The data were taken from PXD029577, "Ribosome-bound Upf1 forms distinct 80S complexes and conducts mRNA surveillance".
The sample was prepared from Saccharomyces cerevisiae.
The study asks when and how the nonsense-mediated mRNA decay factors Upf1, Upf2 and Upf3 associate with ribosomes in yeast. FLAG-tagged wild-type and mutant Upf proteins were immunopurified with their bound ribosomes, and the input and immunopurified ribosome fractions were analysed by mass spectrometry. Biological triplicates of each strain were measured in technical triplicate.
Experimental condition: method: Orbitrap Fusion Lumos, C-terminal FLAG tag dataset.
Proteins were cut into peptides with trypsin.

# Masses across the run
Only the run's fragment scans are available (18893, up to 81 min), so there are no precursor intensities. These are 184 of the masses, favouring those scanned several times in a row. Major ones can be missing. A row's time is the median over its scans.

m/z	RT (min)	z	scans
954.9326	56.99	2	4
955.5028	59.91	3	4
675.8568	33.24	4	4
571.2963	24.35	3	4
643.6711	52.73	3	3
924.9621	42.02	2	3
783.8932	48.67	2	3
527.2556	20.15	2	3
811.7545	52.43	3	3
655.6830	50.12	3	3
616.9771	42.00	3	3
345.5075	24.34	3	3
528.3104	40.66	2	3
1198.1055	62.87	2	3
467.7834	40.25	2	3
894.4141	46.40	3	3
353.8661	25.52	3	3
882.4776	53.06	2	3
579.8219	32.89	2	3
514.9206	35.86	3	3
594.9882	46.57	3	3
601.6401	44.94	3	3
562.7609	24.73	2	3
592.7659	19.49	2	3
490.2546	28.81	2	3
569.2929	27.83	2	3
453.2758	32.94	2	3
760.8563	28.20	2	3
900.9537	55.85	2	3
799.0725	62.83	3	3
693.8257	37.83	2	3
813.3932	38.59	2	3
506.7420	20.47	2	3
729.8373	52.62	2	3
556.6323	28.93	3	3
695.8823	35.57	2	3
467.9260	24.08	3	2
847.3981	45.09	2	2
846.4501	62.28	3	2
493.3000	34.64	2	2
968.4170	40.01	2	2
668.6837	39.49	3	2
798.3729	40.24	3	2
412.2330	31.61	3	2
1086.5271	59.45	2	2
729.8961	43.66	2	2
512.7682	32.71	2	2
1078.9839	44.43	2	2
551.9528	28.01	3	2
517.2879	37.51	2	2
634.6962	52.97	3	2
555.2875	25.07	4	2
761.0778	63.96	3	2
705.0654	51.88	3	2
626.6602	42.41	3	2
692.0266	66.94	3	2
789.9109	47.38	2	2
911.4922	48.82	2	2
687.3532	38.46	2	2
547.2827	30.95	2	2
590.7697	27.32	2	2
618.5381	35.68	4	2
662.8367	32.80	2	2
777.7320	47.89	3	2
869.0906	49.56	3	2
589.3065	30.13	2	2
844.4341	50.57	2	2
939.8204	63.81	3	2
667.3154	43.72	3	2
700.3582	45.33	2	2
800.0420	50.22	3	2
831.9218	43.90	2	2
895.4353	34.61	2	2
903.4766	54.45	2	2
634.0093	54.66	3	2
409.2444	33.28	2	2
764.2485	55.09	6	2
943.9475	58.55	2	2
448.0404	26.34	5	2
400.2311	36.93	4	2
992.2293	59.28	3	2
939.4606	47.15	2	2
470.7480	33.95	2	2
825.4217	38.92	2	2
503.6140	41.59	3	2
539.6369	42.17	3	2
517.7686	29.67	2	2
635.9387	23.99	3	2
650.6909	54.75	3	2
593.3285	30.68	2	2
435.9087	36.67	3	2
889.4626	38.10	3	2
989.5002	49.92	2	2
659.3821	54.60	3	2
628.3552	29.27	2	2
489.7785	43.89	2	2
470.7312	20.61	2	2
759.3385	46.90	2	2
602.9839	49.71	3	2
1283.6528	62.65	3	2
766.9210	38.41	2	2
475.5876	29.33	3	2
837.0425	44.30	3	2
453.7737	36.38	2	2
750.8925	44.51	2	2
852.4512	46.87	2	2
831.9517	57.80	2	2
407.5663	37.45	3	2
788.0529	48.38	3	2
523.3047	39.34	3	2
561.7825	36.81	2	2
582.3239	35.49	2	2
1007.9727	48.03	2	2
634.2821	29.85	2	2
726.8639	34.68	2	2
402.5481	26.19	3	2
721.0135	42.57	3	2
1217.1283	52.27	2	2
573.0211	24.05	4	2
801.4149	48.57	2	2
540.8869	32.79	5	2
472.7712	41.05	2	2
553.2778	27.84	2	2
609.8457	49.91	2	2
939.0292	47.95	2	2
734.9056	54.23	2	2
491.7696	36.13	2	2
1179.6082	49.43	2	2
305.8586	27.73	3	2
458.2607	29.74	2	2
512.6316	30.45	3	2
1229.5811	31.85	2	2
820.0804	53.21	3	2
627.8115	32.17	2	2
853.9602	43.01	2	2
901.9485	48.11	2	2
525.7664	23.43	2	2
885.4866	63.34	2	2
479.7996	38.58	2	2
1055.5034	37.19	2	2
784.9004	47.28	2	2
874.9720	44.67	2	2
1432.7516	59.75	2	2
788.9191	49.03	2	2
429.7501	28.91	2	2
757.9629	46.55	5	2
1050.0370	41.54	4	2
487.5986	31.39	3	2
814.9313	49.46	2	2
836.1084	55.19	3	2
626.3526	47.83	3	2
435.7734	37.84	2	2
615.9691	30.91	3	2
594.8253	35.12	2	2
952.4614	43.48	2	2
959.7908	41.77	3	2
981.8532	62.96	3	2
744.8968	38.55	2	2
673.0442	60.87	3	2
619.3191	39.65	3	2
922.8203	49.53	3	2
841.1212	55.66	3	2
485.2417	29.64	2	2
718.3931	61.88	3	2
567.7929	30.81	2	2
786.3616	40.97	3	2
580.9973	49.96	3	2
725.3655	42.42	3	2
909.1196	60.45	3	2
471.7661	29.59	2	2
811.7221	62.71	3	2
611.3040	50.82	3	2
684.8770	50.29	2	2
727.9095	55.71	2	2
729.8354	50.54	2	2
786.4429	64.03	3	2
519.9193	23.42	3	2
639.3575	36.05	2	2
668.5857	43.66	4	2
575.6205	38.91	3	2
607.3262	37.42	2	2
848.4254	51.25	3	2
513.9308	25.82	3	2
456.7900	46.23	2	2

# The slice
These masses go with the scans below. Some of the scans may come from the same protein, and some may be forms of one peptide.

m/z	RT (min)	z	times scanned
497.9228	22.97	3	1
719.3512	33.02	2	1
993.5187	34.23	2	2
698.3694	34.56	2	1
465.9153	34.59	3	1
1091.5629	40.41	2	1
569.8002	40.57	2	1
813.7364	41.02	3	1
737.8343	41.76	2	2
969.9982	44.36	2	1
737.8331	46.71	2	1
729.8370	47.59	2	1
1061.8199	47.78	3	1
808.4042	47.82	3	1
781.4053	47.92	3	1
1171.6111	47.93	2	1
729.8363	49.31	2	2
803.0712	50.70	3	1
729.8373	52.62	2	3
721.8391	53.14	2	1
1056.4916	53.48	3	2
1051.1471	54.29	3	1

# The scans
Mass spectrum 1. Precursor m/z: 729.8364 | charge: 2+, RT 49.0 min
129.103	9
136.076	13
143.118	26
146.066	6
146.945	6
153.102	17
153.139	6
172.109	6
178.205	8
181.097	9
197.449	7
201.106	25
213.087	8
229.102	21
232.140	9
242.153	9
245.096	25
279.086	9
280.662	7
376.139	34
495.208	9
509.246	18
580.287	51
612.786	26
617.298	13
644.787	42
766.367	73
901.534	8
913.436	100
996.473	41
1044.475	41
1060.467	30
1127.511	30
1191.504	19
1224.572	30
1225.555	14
Leading candidate: GIPM(+15.99)MFWANYGR
Est. probability: 75%
Runners-up: GIPMM(+15.99)FWANYGR (20%)
From: ATP-dependent helicase NAM7 (NAM7, P30771)
What each peak is for the leading candidate:
m/z 136.08: imm(Y)
m/z 143.12: a2
m/z 153.10: b2-H2O
m/z 232.14: y2
m/z 245.10: int PM(+15.99)
m/z 279.09: int M(+15.99)M
m/z 376.14: int PM(+15.99)M
m/z 509.25: y4
m/z 580.29: y5
m/z 612.79: y10-CH4SO++
m/z 644.79: y10++
m/z 766.37: y6
m/z 913.44: y7
m/z 1044.48: y8
m/z 1127.51: y9-CH4SO
m/z 1191.50: y9
m/z 1224.57: y10-CH4SO

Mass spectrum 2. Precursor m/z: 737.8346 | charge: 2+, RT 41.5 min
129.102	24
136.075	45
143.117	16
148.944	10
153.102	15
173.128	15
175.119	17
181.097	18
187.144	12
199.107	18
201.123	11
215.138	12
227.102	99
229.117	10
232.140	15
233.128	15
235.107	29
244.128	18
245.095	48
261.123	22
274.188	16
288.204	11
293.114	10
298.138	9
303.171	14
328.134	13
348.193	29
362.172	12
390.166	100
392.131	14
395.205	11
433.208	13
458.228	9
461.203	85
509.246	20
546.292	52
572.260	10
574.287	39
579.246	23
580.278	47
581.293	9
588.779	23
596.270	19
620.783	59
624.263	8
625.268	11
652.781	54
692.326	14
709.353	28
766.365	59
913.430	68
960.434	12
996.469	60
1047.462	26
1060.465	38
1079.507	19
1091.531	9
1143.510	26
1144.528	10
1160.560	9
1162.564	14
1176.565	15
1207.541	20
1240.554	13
Leading candidate: GIPM(+15.99)M(+15.99)FWANYGR
Est. probability: 99%
Runners-up: none
From: ATP-dependent helicase NAM7 (NAM7, P30771)
What each peak is:
m/z 136.08: imm(Y)
m/z 143.12: a2
m/z 153.10: b2-H2O
m/z 175.12: y1
m/z 232.14: y2
m/z 392.13: int PM(+15.99)M(+15.99)
m/z 395.21: y3
m/z 509.25: y4
m/z 580.28: y5
m/z 620.78: y10-CH4SO++
m/z 652.78: y10++
m/z 766.37: y6
m/z 913.43: y7
m/z 996.47: y8-CH4SO
m/z 1060.47: y8
m/z 1240.55: y10-CH4SO

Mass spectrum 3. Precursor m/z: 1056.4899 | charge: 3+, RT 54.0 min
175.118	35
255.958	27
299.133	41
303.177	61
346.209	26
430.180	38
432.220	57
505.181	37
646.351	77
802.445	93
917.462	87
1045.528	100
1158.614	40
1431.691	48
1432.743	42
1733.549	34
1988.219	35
Leading candidate: MNPYLSEFPSNM(+15.99)FYEGSLQNGVTIEQR
Est. probability: 40%
Runners-up: M(+15.99)NPYLSEFPSNMFYEGSLQNGVTIEQR (20%)
From: ATP-dependent helicase NAM7 (NAM7, P30771), if the peptide is right
What each peak is for the leading candidate:
m/z 175.12: y1
m/z 299.13: int PSN
m/z 303.18: y2
m/z 432.22: y3
m/z 646.35: y5
m/z 802.45: y7

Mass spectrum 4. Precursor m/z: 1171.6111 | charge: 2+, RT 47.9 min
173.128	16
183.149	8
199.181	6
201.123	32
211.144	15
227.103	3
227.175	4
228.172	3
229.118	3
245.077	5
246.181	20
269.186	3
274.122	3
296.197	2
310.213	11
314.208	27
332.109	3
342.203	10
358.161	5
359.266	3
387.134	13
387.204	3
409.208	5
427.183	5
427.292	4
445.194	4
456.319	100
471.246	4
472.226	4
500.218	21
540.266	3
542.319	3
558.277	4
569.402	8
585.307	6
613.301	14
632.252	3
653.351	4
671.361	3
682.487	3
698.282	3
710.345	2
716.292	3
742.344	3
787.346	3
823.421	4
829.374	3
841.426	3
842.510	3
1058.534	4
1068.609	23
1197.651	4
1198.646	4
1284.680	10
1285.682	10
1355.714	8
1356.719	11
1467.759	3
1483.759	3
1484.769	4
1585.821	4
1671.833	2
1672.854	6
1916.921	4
Leading candidate: TVLIDESTQASEPEC(+57.02)LIPIVK
Est. probability: 99%
Runners-up: none
From: ATP-dependent helicase NAM7 (NAM7, P30771)
What each peak is:
m/z 173.13: a2
m/z 183.15: int IP-CO
m/z 199.18: int LI-CO
m/z 201.12: b2
m/z 211.14: int IP
m/z 227.10: int EP
m/z 227.18: int LI
m/z 228.17: y2-H2O
m/z 229.12: int ID
m/z 245.08: int DE
m/z 246.18: y2
m/z 274.12: int C(+57.02)L
m/z 296.20: b3-H2O
m/z 310.21: int PIV
m/z 314.21: b3
m/z 332.11: int DES
m/z 342.20: int LID
m/z 358.16: int IDE
m/z 359.27: y3
m/z 387.13: int PEC(+57.02)
m/z 387.20: int C(+57.02)LI
m/z 427.29: b4
m/z 445.19: int IDES
m/z 456.32: y4
m/z 471.25: int LIDE
m/z 500.22: int PEC(+57.02)L
m/z 542.32: b5
m/z 569.40: y5
m/z 613.30: int PEC(+57.02)LI
m/z 653.35: b6-H2O
m/z 671.36: b6
m/z 682.49: y6
m/z 841.43: b8-H2O
m/z 842.51: y7
m/z 1058.53: b10
m/z 1068.61: y9
m/z 1197.65: y10
m/z 1198.65: y10 13C
m/z 1284.68: y11
m/z 1285.68: y11 13C
m/z 1355.71: y12
m/z 1356.72: y12 13C

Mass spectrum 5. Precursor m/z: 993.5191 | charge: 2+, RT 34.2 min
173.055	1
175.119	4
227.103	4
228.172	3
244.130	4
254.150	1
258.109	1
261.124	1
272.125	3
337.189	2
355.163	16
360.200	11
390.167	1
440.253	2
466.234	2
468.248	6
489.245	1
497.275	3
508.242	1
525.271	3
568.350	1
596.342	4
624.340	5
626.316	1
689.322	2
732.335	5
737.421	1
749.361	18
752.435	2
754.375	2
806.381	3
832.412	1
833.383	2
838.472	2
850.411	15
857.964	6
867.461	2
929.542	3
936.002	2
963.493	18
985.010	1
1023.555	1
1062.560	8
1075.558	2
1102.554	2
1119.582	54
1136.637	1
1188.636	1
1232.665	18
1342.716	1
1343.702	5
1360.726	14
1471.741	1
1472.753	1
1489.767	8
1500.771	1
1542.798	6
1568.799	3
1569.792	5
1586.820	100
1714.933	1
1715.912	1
Leading candidate: DGVKPEQIGVITPYEGQR
Est. probability: 99%
Runners-up: none
From: ATP-dependent helicase NAM7 (NAM7, P30771)
What each peak is:
m/z 173.06: b2
m/z 175.12: y1
m/z 227.10: int PE
m/z 228.17: int VK
m/z 244.13: a3
m/z 258.11: int EQ
m/z 261.12: int PY
m/z 272.13: b3
m/z 355.16: int PEQ
m/z 360.20: y3
m/z 390.17: int PYE
m/z 468.25: int PEQI
m/z 489.25: y4
m/z 497.28: b5
m/z 525.27: int PEQIG
m/z 624.34: int PEQIGV
m/z 626.32: b6
m/z 732.34: y6-NH3
m/z 749.36: y6
m/z 754.38: b7
m/z 833.38: y7-NH3
m/z 850.41: y7
m/z 857.96: y15++
m/z 867.46: b8
m/z 936.00: y17++
m/z 963.49: y8
m/z 985.01: prec-NH3++
m/z 1023.56: b10
m/z 1062.56: y9
m/z 1102.55: y10-NH3
m/z 1119.58: y10
m/z 1136.64: b11
m/z 1232.67: y11
m/z 1342.72: y12-H2O
m/z 1343.70: y12-NH3
m/z 1360.73: y12
m/z 1472.75: y13-NH3
m/z 1489.77: y13
m/z 1568.80: y14-H2O
m/z 1569.79: y14-NH3
m/z 1586.82: y14
m/z 1714.93: y15

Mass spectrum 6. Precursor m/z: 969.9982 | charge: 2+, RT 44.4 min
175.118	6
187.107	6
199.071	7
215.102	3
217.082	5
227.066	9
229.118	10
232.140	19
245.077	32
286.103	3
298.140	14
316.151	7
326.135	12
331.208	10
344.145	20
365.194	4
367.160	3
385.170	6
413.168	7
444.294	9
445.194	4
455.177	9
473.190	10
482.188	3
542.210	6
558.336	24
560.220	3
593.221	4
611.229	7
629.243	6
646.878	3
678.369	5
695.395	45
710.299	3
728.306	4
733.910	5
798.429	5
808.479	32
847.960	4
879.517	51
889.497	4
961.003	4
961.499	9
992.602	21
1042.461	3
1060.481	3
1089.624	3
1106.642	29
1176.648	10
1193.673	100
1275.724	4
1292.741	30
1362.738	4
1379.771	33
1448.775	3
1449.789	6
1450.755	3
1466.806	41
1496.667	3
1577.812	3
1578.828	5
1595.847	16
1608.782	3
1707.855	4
Leading candidate: EDVESSVSNLALHNLVGR
Est. probability: 99%
Runners-up: none
From: ATP-dependent helicase NAM7 (NAM7, P30771)
What each peak is:
m/z 175.12: y1
m/z 187.11: int SV
m/z 215.10: int DV
m/z 217.08: a2
m/z 227.07: b2-H2O
m/z 229.12: int VE
m/z 232.14: y2
m/z 245.08: b2
m/z 316.15: a3
m/z 326.14: b3-H2O
m/z 331.21: y3
m/z 344.15: b3
m/z 365.19: int LHN
m/z 444.29: y4
m/z 445.19: a4
m/z 455.18: b4-H2O
m/z 473.19: b4
m/z 542.21: b5-H2O
m/z 558.34: y5
m/z 560.22: b5
m/z 629.24: b6-H2O
m/z 646.88: y12++
m/z 678.37: y6-NH3
m/z 695.40: y6
m/z 728.31: b7-H2O
m/z 733.91: y14++
m/z 798.43: y15++
m/z 808.48: y7
m/z 847.96: y16++
m/z 879.52: y8
m/z 992.60: y9
m/z 1042.46: b10-H2O
m/z 1060.48: b10
m/z 1089.62: y10-NH3
m/z 1106.64: y10
m/z 1176.65: y11-NH3
m/z 1193.67: y11
m/z 1275.72: y12-NH3
m/z 1292.74: y12
m/z 1362.74: y13-NH3
m/z 1379.77: y13
m/z 1449.79: y14-NH3
m/z 1466.81: y14
m/z 1578.83: y15-NH3
m/z 1595.85: y15
m/z 1608.78: b15
m/z 1707.86: b16

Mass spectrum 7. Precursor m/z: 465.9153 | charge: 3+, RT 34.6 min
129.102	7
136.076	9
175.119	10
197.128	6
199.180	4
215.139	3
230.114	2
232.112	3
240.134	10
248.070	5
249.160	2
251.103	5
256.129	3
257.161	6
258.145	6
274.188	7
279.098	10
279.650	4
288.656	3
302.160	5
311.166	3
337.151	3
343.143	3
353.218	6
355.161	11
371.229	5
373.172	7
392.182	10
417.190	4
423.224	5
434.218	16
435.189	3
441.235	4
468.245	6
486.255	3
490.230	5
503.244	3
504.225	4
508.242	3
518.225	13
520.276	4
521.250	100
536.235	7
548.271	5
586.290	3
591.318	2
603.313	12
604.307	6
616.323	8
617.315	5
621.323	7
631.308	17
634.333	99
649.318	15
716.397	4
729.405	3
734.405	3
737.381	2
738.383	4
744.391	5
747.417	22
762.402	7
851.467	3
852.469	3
Leading candidate: EKDYIILSC(+57.02)VR
Est. probability: 99%
Runners-up: none
From: ATP-dependent helicase NAM7 (NAM7, P30771)
What each peak is:
m/z 136.08: imm(Y)
m/z 175.12: y1
m/z 240.13: b2-H2O
m/z 248.07: int SC(+57.02)
m/z 251.10: int DY-CO
m/z 257.16: y2-NH3
m/z 258.15: b2
m/z 274.19: y2
m/z 279.10: int DY
m/z 355.16: b3-H2O
m/z 373.17: b3
m/z 392.18: int DYI
m/z 417.19: y3-NH3
m/z 434.22: y3
m/z 503.24: y4-H2O
m/z 504.23: y4-NH3
m/z 508.24: a4
m/z 518.23: b4-H2O
m/z 520.28: int KDYI
m/z 521.25: y4
m/z 536.24: b4
m/z 616.32: y5-H2O
m/z 621.32: a5
m/z 631.31: b5-H2O
m/z 634.33: y5
m/z 649.32: b5
m/z 729.41: y6-H2O
m/z 734.41: a6
m/z 744.39: b6-H2O
m/z 747.42: y6
m/z 762.40: b6

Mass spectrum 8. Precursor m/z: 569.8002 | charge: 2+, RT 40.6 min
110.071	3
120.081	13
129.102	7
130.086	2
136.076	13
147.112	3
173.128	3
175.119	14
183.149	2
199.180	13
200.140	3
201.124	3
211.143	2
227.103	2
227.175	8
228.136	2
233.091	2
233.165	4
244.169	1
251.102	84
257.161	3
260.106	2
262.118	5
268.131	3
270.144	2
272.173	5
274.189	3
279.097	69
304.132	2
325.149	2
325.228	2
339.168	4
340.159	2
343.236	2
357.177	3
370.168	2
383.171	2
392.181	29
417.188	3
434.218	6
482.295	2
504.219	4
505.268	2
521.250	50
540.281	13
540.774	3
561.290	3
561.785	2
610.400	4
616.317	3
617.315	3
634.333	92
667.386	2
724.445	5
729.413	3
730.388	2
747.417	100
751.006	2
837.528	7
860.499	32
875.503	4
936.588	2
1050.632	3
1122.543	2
Against scan 7, this peptide measures about 257.14 Da lighter. Recurring here: scan 7's y1, y2, y3, y4, y5 and y6. Moved by the same mass: scan 7's b4 to 279.10 (b2 here), b5 to 392.18 (b3 here), b6 to 505.27 (b4 here).
Leading candidate: DYIILSC(+57.02)VR
Est. probability: 99%
Runners-up: none
From: ATP-dependent helicase NAM7 (NAM7, P30771)
What each peak is:
m/z 136.08: imm(Y)
m/z 173.13: int LS-CO
m/z 175.12: y1
m/z 199.18: int II-CO
m/z 201.12: int LS
m/z 227.18: int II
m/z 251.10: a2
m/z 257.16: y2-NH3
m/z 260.11: int C(+57.02)V
m/z 274.19: y2
m/z 279.10: b2
m/z 392.18: b3
m/z 417.19: y3-NH3
m/z 434.22: y3
m/z 504.22: y4-NH3
m/z 505.27: b4
m/z 521.25: y4
m/z 561.29: prec-NH3++
m/z 616.32: y5-H2O
m/z 634.33: y5
m/z 729.41: y6-H2O
m/z 730.39: y6-NH3
m/z 747.42: y6
m/z 860.50: y7

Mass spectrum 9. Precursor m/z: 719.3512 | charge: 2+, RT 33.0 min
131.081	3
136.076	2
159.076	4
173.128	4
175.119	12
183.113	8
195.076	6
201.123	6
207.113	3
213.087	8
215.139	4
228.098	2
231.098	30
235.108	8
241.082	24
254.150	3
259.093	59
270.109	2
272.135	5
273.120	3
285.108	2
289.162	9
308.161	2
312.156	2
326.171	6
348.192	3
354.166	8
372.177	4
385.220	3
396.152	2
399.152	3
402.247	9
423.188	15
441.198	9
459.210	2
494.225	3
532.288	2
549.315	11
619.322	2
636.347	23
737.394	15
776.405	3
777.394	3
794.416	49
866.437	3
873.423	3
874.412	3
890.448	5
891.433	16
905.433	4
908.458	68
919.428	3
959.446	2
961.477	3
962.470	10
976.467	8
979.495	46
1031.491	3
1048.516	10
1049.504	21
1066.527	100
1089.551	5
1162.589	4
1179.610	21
Leading candidate: EEISANGTSFLNR
Est. probability: 99%
Runners-up: none
From: ATP-dependent helicase NAM7 (NAM7, P30771)
What each peak is:
m/z 131.08: int SA-CO
m/z 159.08: int SA
m/z 173.13: int IS-CO
m/z 175.12: y1
m/z 183.11: int IS-H2O
m/z 201.12: int IS
m/z 207.11: int SF-CO
m/z 231.10: a2
m/z 235.11: int SF
m/z 241.08: b2-H2O
m/z 259.09: b2
m/z 272.14: y2-NH3
m/z 273.12: int SAN
m/z 289.16: y2
m/z 348.19: int SFL
m/z 354.17: b3-H2O
m/z 372.18: b3
m/z 385.22: y3-NH3
m/z 402.25: y3
m/z 441.20: b4-H2O
m/z 459.21: b4
m/z 532.29: y4-NH3
m/z 549.32: y4
m/z 619.32: y5-NH3
m/z 636.35: y5
m/z 737.39: y6
m/z 776.41: y7-H2O
m/z 777.39: y7-NH3
m/z 794.42: y7
m/z 890.45: y8-H2O
m/z 891.43: y8-NH3
m/z 908.46: y8
m/z 961.48: y9-H2O
m/z 962.47: y9-NH3
m/z 979.50: y9
m/z 1048.52: y10-H2O
m/z 1049.50: y10-NH3
m/z 1066.53: y10
m/z 1162.59: y11-NH3
m/z 1179.61: y11

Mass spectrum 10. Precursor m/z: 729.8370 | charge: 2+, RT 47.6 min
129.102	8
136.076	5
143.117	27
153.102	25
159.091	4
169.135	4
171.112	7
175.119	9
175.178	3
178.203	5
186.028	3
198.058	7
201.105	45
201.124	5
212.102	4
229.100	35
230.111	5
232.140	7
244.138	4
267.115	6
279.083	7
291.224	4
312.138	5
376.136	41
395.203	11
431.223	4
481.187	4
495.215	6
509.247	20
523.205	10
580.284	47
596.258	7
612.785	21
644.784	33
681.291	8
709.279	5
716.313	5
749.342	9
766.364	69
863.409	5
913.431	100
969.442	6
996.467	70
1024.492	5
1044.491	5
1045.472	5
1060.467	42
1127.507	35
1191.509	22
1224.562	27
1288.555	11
Relative to scan 2, this peptide measures about 16.00 Da lighter. Shared peaks include that scan's y1, y2, y3, y4, y5, y6, y7 and y8. Moved by the same mass, divided by the ion's charge: scan 2's y10++ to 644.78.
Leading candidate: GIPMM(+15.99)FWANYGR
Est. probability: 99%
Runners-up: none
From: ATP-dependent helicase NAM7 (NAM7, P30771)
What each peak is:
m/z 136.08: imm(Y)
m/z 143.12: a2
m/z 153.10: b2-H2O
m/z 159.09: imm(W)
m/z 171.11: b2
m/z 175.12: y1
m/z 201.11: int PM-CO
m/z 229.10: int PM
m/z 232.14: y2
m/z 279.08: int MM(+15.99)
m/z 376.14: int PMM(+15.99)
m/z 395.20: y3
m/z 481.19: int M(+15.99)FW
m/z 509.25: y4
m/z 523.21: int PMM(+15.99)F
m/z 580.28: y5
m/z 596.26: y9++
m/z 612.79: y10-CH4SO++
m/z 644.78: y10++
m/z 709.28: int PMM(+15.99)FW
m/z 749.34: y6-NH3
m/z 766.36: y6
m/z 913.43: y7
m/z 996.47: y8-CH4SO
m/z 1060.47: y8
m/z 1127.51: y9-CH4SO
m/z 1191.51: y9
m/z 1224.56: y10-CH4SO
m/z 1288.56: y10

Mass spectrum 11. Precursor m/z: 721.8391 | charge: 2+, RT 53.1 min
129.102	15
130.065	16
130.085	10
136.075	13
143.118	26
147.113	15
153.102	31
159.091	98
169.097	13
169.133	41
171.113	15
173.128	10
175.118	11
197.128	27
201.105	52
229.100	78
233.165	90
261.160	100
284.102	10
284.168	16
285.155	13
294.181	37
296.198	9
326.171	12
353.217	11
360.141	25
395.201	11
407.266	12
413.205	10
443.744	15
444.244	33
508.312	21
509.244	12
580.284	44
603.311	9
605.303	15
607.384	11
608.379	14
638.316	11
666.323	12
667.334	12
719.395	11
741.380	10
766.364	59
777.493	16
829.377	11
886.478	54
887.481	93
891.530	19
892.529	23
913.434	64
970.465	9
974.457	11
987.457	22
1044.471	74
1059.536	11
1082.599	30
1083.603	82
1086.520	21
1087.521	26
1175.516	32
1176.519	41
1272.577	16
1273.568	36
Relative to scan 10, the neutral mass is about 16.00 Da lighter. Shared peaks include that scan's b2, y1, y3, y4, y5, y6 and y7. Shifted by that mass: that scan's y8 to 1044.47, y9 to 1175.52, y10 to 1272.58.
Leading candidate: GIPMMFWANYGR
Est. probability: 99%
Runners-up: none
From: ATP-dependent helicase NAM7 (NAM7, P30771)
What each peak is:
m/z 136.08: imm(Y)
m/z 143.12: a2
m/z 153.10: b2-H2O
m/z 159.09: imm(W)
m/z 171.11: b2
m/z 175.12: y1
m/z 360.14: int PMM
m/z 395.20: y3
m/z 509.24: y4
m/z 580.28: y5
m/z 766.36: y6
m/z 913.43: y7
m/z 1044.47: y8
m/z 1175.52: y9
m/z 1176.52: y9 13C
m/z 1272.58: y10
Further peaks fit a co-eluting peptide: IGEQTHYTGVWNGLVTIFK (3+, m/z 721.71): y1 147.11, y2 294.18, y3 407.27, y4 508.31, y5 607.38, b6 666.32, y8 891.53, b9 987.46, b10 1086.52

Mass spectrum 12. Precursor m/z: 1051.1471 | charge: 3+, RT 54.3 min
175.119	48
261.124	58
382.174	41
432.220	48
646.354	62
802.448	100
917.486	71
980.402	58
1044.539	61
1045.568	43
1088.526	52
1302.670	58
Leading candidate: MNPYLSEFPSNMFYEGSLQNGVTIEQR
Est. probability: 60%
Runners-up: none
From: ATP-dependent helicase NAM7 (NAM7, P30771), if the peptide is right
What each peak is:
m/z 175.12: y1
m/z 261.12: int PY
m/z 432.22: y3
m/z 646.35: y5
m/z 802.45: y7
m/z 1044.54: y9

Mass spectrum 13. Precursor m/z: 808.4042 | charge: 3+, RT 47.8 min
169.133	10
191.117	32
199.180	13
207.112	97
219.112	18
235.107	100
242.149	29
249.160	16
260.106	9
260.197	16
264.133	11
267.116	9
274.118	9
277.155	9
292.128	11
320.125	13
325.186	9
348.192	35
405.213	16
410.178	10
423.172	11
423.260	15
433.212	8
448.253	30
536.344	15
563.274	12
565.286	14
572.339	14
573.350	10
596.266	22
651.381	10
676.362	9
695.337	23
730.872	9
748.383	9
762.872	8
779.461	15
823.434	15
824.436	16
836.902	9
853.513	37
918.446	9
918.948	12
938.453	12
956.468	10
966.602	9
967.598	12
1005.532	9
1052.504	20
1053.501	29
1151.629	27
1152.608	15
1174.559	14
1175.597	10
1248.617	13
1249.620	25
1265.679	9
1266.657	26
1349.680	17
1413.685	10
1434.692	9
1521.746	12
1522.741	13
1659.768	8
Leading candidate: AYILQYMQM(+15.99)NGSLDKDLYIK
Est. probability: 50%
Runners-up: AYILQYM(+15.99)QMNGSLDKDLYIK (40%)
From: ATP-dependent helicase NAM7 (NAM7, P30771)
What each peak is for the leading candidate:
m/z 207.11: a2
m/z 235.11: b2
m/z 260.20: y2
m/z 348.19: b3
m/z 405.21: int LQY
m/z 423.17: int QYM
m/z 423.26: y3
m/z 536.34: y4
m/z 779.46: y6
m/z 1151.63: y10
m/z 1265.68: y11
m/z 1522.74: y13-H2O

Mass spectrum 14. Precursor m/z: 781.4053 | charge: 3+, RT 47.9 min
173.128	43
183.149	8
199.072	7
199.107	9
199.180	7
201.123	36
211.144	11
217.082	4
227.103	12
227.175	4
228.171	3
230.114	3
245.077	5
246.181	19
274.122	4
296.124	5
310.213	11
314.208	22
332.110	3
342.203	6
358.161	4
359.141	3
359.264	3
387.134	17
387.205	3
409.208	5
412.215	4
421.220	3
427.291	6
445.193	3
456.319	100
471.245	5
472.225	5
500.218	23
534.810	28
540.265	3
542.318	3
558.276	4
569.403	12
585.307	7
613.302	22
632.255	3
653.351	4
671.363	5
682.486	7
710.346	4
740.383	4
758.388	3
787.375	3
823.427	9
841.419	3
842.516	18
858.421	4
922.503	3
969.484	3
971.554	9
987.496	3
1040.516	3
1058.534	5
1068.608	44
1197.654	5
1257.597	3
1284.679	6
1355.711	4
The same neutral mass as scan 4, at another charge and at about the same time. Shared peaks include that scan's y4, y5, y6, y7, y9, y10, y11 and y12.
Leading candidate: TVLIDESTQASEPEC(+57.02)LIPIVK
Est. probability: 90%
Runners-up: none
From: ATP-dependent helicase NAM7 (NAM7, P30771)
What each peak is:
m/z 173.13: a2
m/z 183.15: int IP-CO
m/z 199.07: int ES-H2O
m/z 199.11: int EP-CO
m/z 199.18: int LI-CO
m/z 201.12: b2
m/z 211.14: int IP
m/z 217.08: int ES
m/z 227.10: int EP
m/z 227.18: int LI
m/z 228.17: y2-H2O
m/z 230.11: int TQ
m/z 245.08: int DE
m/z 246.18: y2
m/z 274.12: int C(+57.02)L
m/z 310.21: int PIV
m/z 314.21: b3
m/z 332.11: int DES
m/z 342.20: int LID
m/z 358.16: int IDE
m/z 359.26: y3
m/z 387.13: int PEC(+57.02)
m/z 387.21: int C(+57.02)LI
m/z 427.29: b4
m/z 445.19: int IDES
m/z 456.32: y4
m/z 471.25: int LIDE
m/z 500.22: int PEC(+57.02)L
m/z 534.81: y9++
m/z 542.32: b5
m/z 569.40: y5
m/z 613.30: int PEC(+57.02)LI
m/z 653.35: b6-H2O
m/z 671.36: b6
m/z 682.49: y6
m/z 740.38: b7-H2O
m/z 758.39: b7
m/z 841.42: b8-H2O
m/z 842.52: y7
m/z 969.48: b9-H2O
m/z 971.55: y8
m/z 987.50: b9
m/z 1040.52: b10-H2O
m/z 1058.53: b10
m/z 1068.61: y9
m/z 1197.65: y10
m/z 1257.60: b12-NH3
m/z 1284.68: y11
m/z 1355.71: y12

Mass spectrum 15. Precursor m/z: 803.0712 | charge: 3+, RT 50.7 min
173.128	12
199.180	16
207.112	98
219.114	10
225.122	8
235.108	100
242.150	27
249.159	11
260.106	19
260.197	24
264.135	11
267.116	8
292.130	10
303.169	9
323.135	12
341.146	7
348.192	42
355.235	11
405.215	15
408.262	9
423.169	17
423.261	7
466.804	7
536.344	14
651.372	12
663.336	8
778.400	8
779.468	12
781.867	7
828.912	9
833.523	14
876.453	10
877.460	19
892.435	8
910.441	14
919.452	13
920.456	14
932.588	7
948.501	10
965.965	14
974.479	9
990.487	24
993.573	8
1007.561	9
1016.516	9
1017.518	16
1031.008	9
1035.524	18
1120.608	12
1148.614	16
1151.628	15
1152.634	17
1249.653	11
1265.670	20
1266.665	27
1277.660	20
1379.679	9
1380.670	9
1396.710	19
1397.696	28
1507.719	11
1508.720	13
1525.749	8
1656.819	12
Leading candidate: AYILQYMQMNGSLDKDLYIK
Est. probability: 99%
Runners-up: none
From: ATP-dependent helicase NAM7 (NAM7, P30771)
What each peak is:
m/z 207.11: a2
m/z 235.11: b2
m/z 260.20: y2
m/z 348.19: b3
m/z 355.24: int ILQ
m/z 405.22: int LQY
m/z 423.17: int QYM
m/z 423.26: y3
m/z 536.34: y4
m/z 651.37: y5
m/z 779.47: y6
m/z 877.46: y7-NH3
m/z 1151.63: y10
m/z 1152.63: y10 13C
m/z 1265.67: y11
m/z 1266.67: y11 13C
m/z 1379.68: y12-NH3
m/z 1380.67: y12-NH3 13C
m/z 1396.71: y12
Further peaks fit a co-eluting peptide: HIAIILTAVEENIAGQATNDVSK (3+, m/z 803.10): y6 663.34, b8 833.52, y9 919.45, b9 932.59, y10 990.49

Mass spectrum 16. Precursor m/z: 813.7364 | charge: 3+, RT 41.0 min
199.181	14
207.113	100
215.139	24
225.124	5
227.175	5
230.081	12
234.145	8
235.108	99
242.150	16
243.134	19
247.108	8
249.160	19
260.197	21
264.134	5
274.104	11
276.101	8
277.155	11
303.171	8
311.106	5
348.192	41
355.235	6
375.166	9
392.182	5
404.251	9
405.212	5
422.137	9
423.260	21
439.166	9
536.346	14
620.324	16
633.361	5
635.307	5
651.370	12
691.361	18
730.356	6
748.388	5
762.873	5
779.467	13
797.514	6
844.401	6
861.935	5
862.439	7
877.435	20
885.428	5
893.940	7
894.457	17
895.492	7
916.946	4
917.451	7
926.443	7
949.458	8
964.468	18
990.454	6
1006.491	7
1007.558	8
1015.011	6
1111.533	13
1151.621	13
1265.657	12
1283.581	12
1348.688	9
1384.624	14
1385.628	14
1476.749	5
Against scan 15, this peptide measures about 32.00 Da heavier. The peaks in common include that scan's b3, y2, y3, y4, y5, y6, y10 and y11.
Leading candidate: AYILQYM(+15.99)QM(+15.99)NGSLDKDLYIK
Est. probability: 99%
Runners-up: none
From: ATP-dependent helicase NAM7 (NAM7, P30771)
What each peak is:
m/z 199.18: int IL-CO
m/z 207.11: a2
m/z 227.18: int IL
m/z 235.11: b2
m/z 242.15: int LQ
m/z 249.16: int YI-CO
m/z 260.20: y2
m/z 276.10: int M(+15.99)Q
m/z 277.16: int YI
m/z 311.11: int YM(+15.99)
m/z 348.19: b3
m/z 355.24: int ILQ
m/z 392.18: int DLY
m/z 405.21: int LQY
m/z 423.26: y3
m/z 439.17: int QYM(+15.99)
m/z 536.35: y4
m/z 633.36: y5-H2O
m/z 651.37: y5
m/z 779.47: y6
m/z 844.40: y14++
m/z 1151.62: y10
m/z 1265.66: y11

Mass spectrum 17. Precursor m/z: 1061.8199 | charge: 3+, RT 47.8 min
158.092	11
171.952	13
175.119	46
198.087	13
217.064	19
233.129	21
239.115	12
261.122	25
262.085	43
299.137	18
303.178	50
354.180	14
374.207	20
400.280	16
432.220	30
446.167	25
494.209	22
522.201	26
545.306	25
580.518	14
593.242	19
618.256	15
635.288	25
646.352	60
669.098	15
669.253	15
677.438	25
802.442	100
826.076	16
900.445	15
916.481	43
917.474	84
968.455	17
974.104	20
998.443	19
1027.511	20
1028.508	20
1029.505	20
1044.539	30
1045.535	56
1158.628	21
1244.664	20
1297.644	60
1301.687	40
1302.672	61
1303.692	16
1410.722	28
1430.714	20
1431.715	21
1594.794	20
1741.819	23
Leading candidate: M(+15.99)NPYLSEFPSNM(+15.99)FYEGSLQNGVTIEQR
Est. probability: 99%
Runners-up: none
From: ATP-dependent helicase NAM7 (NAM7, P30771)
What each peak is:
m/z 158.09: y1-NH3
m/z 175.12: y1
m/z 198.09: b2-CH4SO
m/z 233.13: int PY-CO
m/z 261.12: int PY
m/z 262.09: b2
m/z 299.14: int PSN
m/z 303.18: y2
m/z 374.21: int PYL
m/z 432.22: y3
m/z 446.17: int PSNM(+15.99)
m/z 494.21: a4
m/z 522.20: b4
m/z 545.31: y4
m/z 593.24: int PSNM(+15.99)F
m/z 618.26: b5-NH3
m/z 635.29: b5
m/z 646.35: y5
m/z 802.44: y7
m/z 916.48: y8
m/z 998.44: b8
m/z 1027.51: y9-NH3
m/z 1028.51: y9-NH3 13C
m/z 1029.51: y9-NH3 13C2
m/z 1044.54: y9
m/z 1244.66: y11
m/z 1301.69: y12
m/z 1430.71: y13
m/z 1431.72: y13 13C

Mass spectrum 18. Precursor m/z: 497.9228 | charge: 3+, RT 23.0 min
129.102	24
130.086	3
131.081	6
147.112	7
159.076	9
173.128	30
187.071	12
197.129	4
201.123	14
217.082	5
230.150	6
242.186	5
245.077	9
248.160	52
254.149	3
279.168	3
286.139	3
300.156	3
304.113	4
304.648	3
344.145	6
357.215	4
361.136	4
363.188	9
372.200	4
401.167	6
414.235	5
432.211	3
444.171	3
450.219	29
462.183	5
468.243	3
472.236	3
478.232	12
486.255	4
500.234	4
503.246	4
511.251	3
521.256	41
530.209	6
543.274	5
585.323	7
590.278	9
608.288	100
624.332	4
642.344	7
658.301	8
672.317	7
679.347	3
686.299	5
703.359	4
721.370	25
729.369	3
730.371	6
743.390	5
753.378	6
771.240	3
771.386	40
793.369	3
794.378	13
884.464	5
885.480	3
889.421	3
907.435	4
Leading candidate: LKDEVGELSASDTK
Est. probability: 99%
Runners-up: none
From: ATP-dependent helicase NAM7 (NAM7, P30771)
What each peak is:
m/z 129.10: y1-H2O
m/z 130.09: y1-NH3
m/z 131.08: int SA-CO
m/z 147.11: y1
m/z 159.08: int SA
m/z 173.13: int LS-CO
m/z 187.07: int GE
m/z 201.12: int LS
m/z 217.08: int DT
m/z 230.15: y2-H2O
m/z 242.19: b2
m/z 245.08: int DE
m/z 248.16: y2
m/z 286.14: int EVG
m/z 300.16: int GEL
m/z 304.11: int SDT
m/z 304.65: y6++
m/z 344.15: int DEV
m/z 357.22: b3
m/z 361.14: int SASD
m/z 363.19: y3
m/z 401.17: int DEVG
m/z 432.21: y4-H2O
m/z 450.22: y4
m/z 468.24: b4-H2O
m/z 472.24: int KDEV
m/z 486.26: b4
m/z 503.25: y5-H2O
m/z 521.26: y5
m/z 585.32: b5
m/z 590.28: y6-H2O
m/z 608.29: y6
m/z 624.33: b6-H2O
m/z 642.34: b6
m/z 703.36: y7-H2O
m/z 721.37: y7
m/z 743.39: a7
m/z 753.38: b7-H2O
m/z 771.39: b7
m/z 884.46: b8
m/z 889.42: y9-H2O
m/z 907.44: y9

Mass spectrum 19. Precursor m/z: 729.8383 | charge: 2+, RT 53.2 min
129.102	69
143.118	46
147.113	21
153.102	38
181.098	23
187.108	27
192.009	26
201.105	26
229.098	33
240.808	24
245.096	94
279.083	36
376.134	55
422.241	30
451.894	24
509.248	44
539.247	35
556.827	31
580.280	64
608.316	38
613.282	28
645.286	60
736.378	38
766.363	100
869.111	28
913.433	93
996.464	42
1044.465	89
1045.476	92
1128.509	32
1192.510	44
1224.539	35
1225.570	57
Same precursor as scan 10, but 6 min later. A modification may sit on another residue here, which would move the fragments between the two sites. The peaks in common include scan 10's y4, y5, y6 and y7.
Leading candidate: GIPM(+15.99)MFWANYGR
Est. probability: 85%
Runners-up: none
From: ATP-dependent helicase NAM7 (NAM7, P30771)
What each peak is:
m/z 143.12: a2
m/z 153.10: b2-H2O
m/z 376.13: int PM(+15.99)M
m/z 509.25: y4
m/z 580.28: y5
m/z 766.36: y6
m/z 913.43: y7
m/z 1044.47: y8
m/z 1045.48: y8 13C

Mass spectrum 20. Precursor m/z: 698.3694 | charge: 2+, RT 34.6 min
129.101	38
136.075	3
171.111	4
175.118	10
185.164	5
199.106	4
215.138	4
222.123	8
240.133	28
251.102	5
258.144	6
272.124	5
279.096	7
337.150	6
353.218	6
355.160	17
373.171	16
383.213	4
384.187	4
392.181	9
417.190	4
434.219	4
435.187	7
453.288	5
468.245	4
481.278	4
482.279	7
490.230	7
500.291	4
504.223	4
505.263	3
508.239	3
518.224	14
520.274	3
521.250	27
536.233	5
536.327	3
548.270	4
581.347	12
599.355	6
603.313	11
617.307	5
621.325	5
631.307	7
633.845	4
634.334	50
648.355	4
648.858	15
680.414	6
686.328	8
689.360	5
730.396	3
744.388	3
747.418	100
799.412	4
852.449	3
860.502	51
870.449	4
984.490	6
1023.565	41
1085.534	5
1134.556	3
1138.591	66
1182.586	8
The same neutral mass as scan 7, at another charge and at about the same time. Shared peaks include that scan's b2, b3, b4, y1, y3, y4, y5 and y6.
Leading candidate: EKDYIILSC(+57.02)VR
Est. probability: 99%
Runners-up: none
From: ATP-dependent helicase NAM7 (NAM7, P30771)
What each peak is:
m/z 136.08: imm(Y)
m/z 175.12: y1
m/z 240.13: b2-H2O
m/z 251.10: int DY-CO
m/z 258.14: b2
m/z 279.10: int DY
m/z 355.16: b3-H2O
m/z 373.17: b3
m/z 392.18: int DYI
m/z 417.19: y3-NH3
m/z 434.22: y3
m/z 504.22: y4-NH3
m/z 505.26: int DYII
m/z 508.24: a4
m/z 518.22: b4-H2O
m/z 520.27: int KDYI
m/z 521.25: y4
m/z 536.23: b4
m/z 617.31: y5-NH3
m/z 631.31: b5-H2O
m/z 633.85: y10++
m/z 634.33: y5
m/z 689.36: prec-H2O++
m/z 730.40: y6-NH3
m/z 744.39: b6-H2O
m/z 747.42: y6
m/z 860.50: y7
m/z 1023.57: y8
m/z 1138.59: y9

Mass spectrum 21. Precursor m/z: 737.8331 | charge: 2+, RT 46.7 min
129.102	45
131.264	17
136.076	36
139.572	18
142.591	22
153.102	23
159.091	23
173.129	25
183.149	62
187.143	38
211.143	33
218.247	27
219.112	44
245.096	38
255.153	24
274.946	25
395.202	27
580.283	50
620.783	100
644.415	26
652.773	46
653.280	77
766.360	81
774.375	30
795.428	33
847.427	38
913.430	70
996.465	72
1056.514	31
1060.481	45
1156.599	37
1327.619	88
The same precursor as scan 2, but 5 min later. The peaks in common include scan 2's y3, y5, y6, y7 and y10++.
Leading candidate: GIPM(+15.99)M(+15.99)FWANYGR
Est. probability: 99%
Runners-up: none
From: ATP-dependent helicase NAM7 (NAM7, P30771)
What each peak is:
m/z 136.08: imm(Y)
m/z 153.10: b2-H2O
m/z 159.09: imm(W)
m/z 395.20: y3
m/z 580.28: y5
m/z 620.78: y10-CH4SO++
m/z 652.77: y10++
m/z 766.36: y6
m/z 913.43: y7
m/z 996.47: y8-CH4SO

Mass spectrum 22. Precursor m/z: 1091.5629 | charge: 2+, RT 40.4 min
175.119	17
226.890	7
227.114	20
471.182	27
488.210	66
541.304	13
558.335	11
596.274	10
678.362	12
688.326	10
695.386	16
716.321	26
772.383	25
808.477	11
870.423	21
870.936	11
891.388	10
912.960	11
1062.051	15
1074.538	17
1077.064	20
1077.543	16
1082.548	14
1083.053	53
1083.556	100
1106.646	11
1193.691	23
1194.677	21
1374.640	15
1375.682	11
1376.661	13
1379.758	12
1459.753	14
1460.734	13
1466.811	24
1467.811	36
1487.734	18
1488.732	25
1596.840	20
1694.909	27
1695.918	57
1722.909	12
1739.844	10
Against scan 6, the neutral mass is about 243.13 Da heavier. Shared peaks include that scan's y1, y5, y6, y7, y10, y11, y13 and y14. Shifted by that mass: scan 6's b2 to 488.21 (b4 here), b4 to 716.32 (b6 here).
Leading candidate: SREDVESSVSNLALHNLVGR
Est. probability: 90%
Runners-up: none
From: ATP-dependent helicase NAM7 (NAM7, P30771)
What each peak is:
m/z 175.12: y1
m/z 227.11: b2-NH3
m/z 471.18: b4-NH3
m/z 488.21: b4
m/z 541.30: y5-NH3
m/z 558.34: y5
m/z 678.36: y6-NH3
m/z 688.33: a6
m/z 695.39: y6
m/z 716.32: b6
m/z 808.48: y7
m/z 1082.55: prec-H2O++
m/z 1083.05: prec-NH3++
m/z 1083.56: prec-NH3++ 13C
m/z 1106.65: y10
m/z 1193.69: y11
m/z 1374.64: b13
m/z 1379.76: y13
m/z 1466.81: y14
m/z 1467.81: y14 13C
m/z 1487.73: b14
m/z 1488.73: b14 13C
m/z 1694.91: y16

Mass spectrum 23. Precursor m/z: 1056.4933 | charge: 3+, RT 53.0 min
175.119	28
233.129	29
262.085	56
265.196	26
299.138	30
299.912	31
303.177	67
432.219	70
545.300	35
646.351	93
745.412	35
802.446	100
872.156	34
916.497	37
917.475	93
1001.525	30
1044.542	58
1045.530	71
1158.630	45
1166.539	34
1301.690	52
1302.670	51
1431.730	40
Relative to scan 17, this peptide measures about 15.98 Da lighter. Shared peaks include that scan's y1, y2, y3, y4, y5, y7, y9 and y12.
Leading candidate: M(+15.99)NPYLSEFPSNMFYEGSLQNGVTIEQR
Est. probability: 85%
Runners-up: MNPYLSEFPSNM(+15.99)FYEGSLQNGVTIEQR (5%)
From: ATP-dependent helicase NAM7 (NAM7, P30771)
What each peak is for the leading candidate:
m/z 175.12: y1
m/z 262.09: b2
m/z 303.18: y2
m/z 432.22: y3
m/z 545.30: y4
m/z 646.35: y5
m/z 802.45: y7
m/z 1044.54: y9
m/z 1301.69: y12

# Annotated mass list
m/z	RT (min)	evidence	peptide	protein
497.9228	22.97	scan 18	LKDEVGELSASDTK	NAM7
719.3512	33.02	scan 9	EEISANGTSFLNR	NAM7
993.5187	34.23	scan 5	DGVKPEQIGVITPYEGQR	NAM7
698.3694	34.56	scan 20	EKDYIILSC(+57.02)VR	NAM7
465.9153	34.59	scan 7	EKDYIILSC(+57.02)VR	NAM7
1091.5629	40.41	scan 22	SREDVESSVSNLALHNLVGR	NAM7
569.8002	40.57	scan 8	DYIILSC(+57.02)VR	NAM7
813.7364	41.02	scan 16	AYILQYM(+15.99)QM(+15.99)NGSLDKDLYIK	NAM7
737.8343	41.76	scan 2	GIPM(+15.99)M(+15.99)FWANYGR	NAM7
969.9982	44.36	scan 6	EDVESSVSNLALHNLVGR	NAM7
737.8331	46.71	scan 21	GIPM(+15.99)M(+15.99)FWANYGR	NAM7
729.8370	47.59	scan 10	GIPMM(+15.99)FWANYGR	NAM7
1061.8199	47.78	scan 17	M(+15.99)NPYLSEFPSNM(+15.99)FYEGSLQNGVTIEQR	NAM7
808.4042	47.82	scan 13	AYILQYMQM(+15.99)NGSLDKDLYIK (site uncertain)	NAM7
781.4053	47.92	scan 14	TVLIDESTQASEPEC(+57.02)LIPIVK	NAM7
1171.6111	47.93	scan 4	TVLIDESTQASEPEC(+57.02)LIPIVK	NAM7
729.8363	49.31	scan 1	GIPM(+15.99)MFWANYGR (site uncertain)	NAM7
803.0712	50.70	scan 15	AYILQYMQMNGSLDKDLYIK	NAM7
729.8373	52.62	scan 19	GIPM(+15.99)MFWANYGR	NAM7
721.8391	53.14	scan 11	GIPMMFWANYGR	NAM7
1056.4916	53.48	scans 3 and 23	M(+15.99)NPYLSEFPSNMFYEGSLQNGVTIEQR (site uncertain)	NAM7
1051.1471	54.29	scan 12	MNPYLSEFPSNMFYEGSLQNGVTIEQR (uncertain)	NAM7, if the peptide is right

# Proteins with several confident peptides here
- Scans 1, 2, 4, 5, 6, 7, 8, 9, 10, 11, 13, 14, 15, 16, 17, 18, 19, 20, 21, 22 and 23: 11 peptides of ATP-dependent helicase NAM7 (NAM7, P30771). These scans cover residues 486-505, 517-530, 568-588, 640-666, 679-703, 719-756 and 769-779 of its 971 residues. Scans 3 and 12 may belong here too.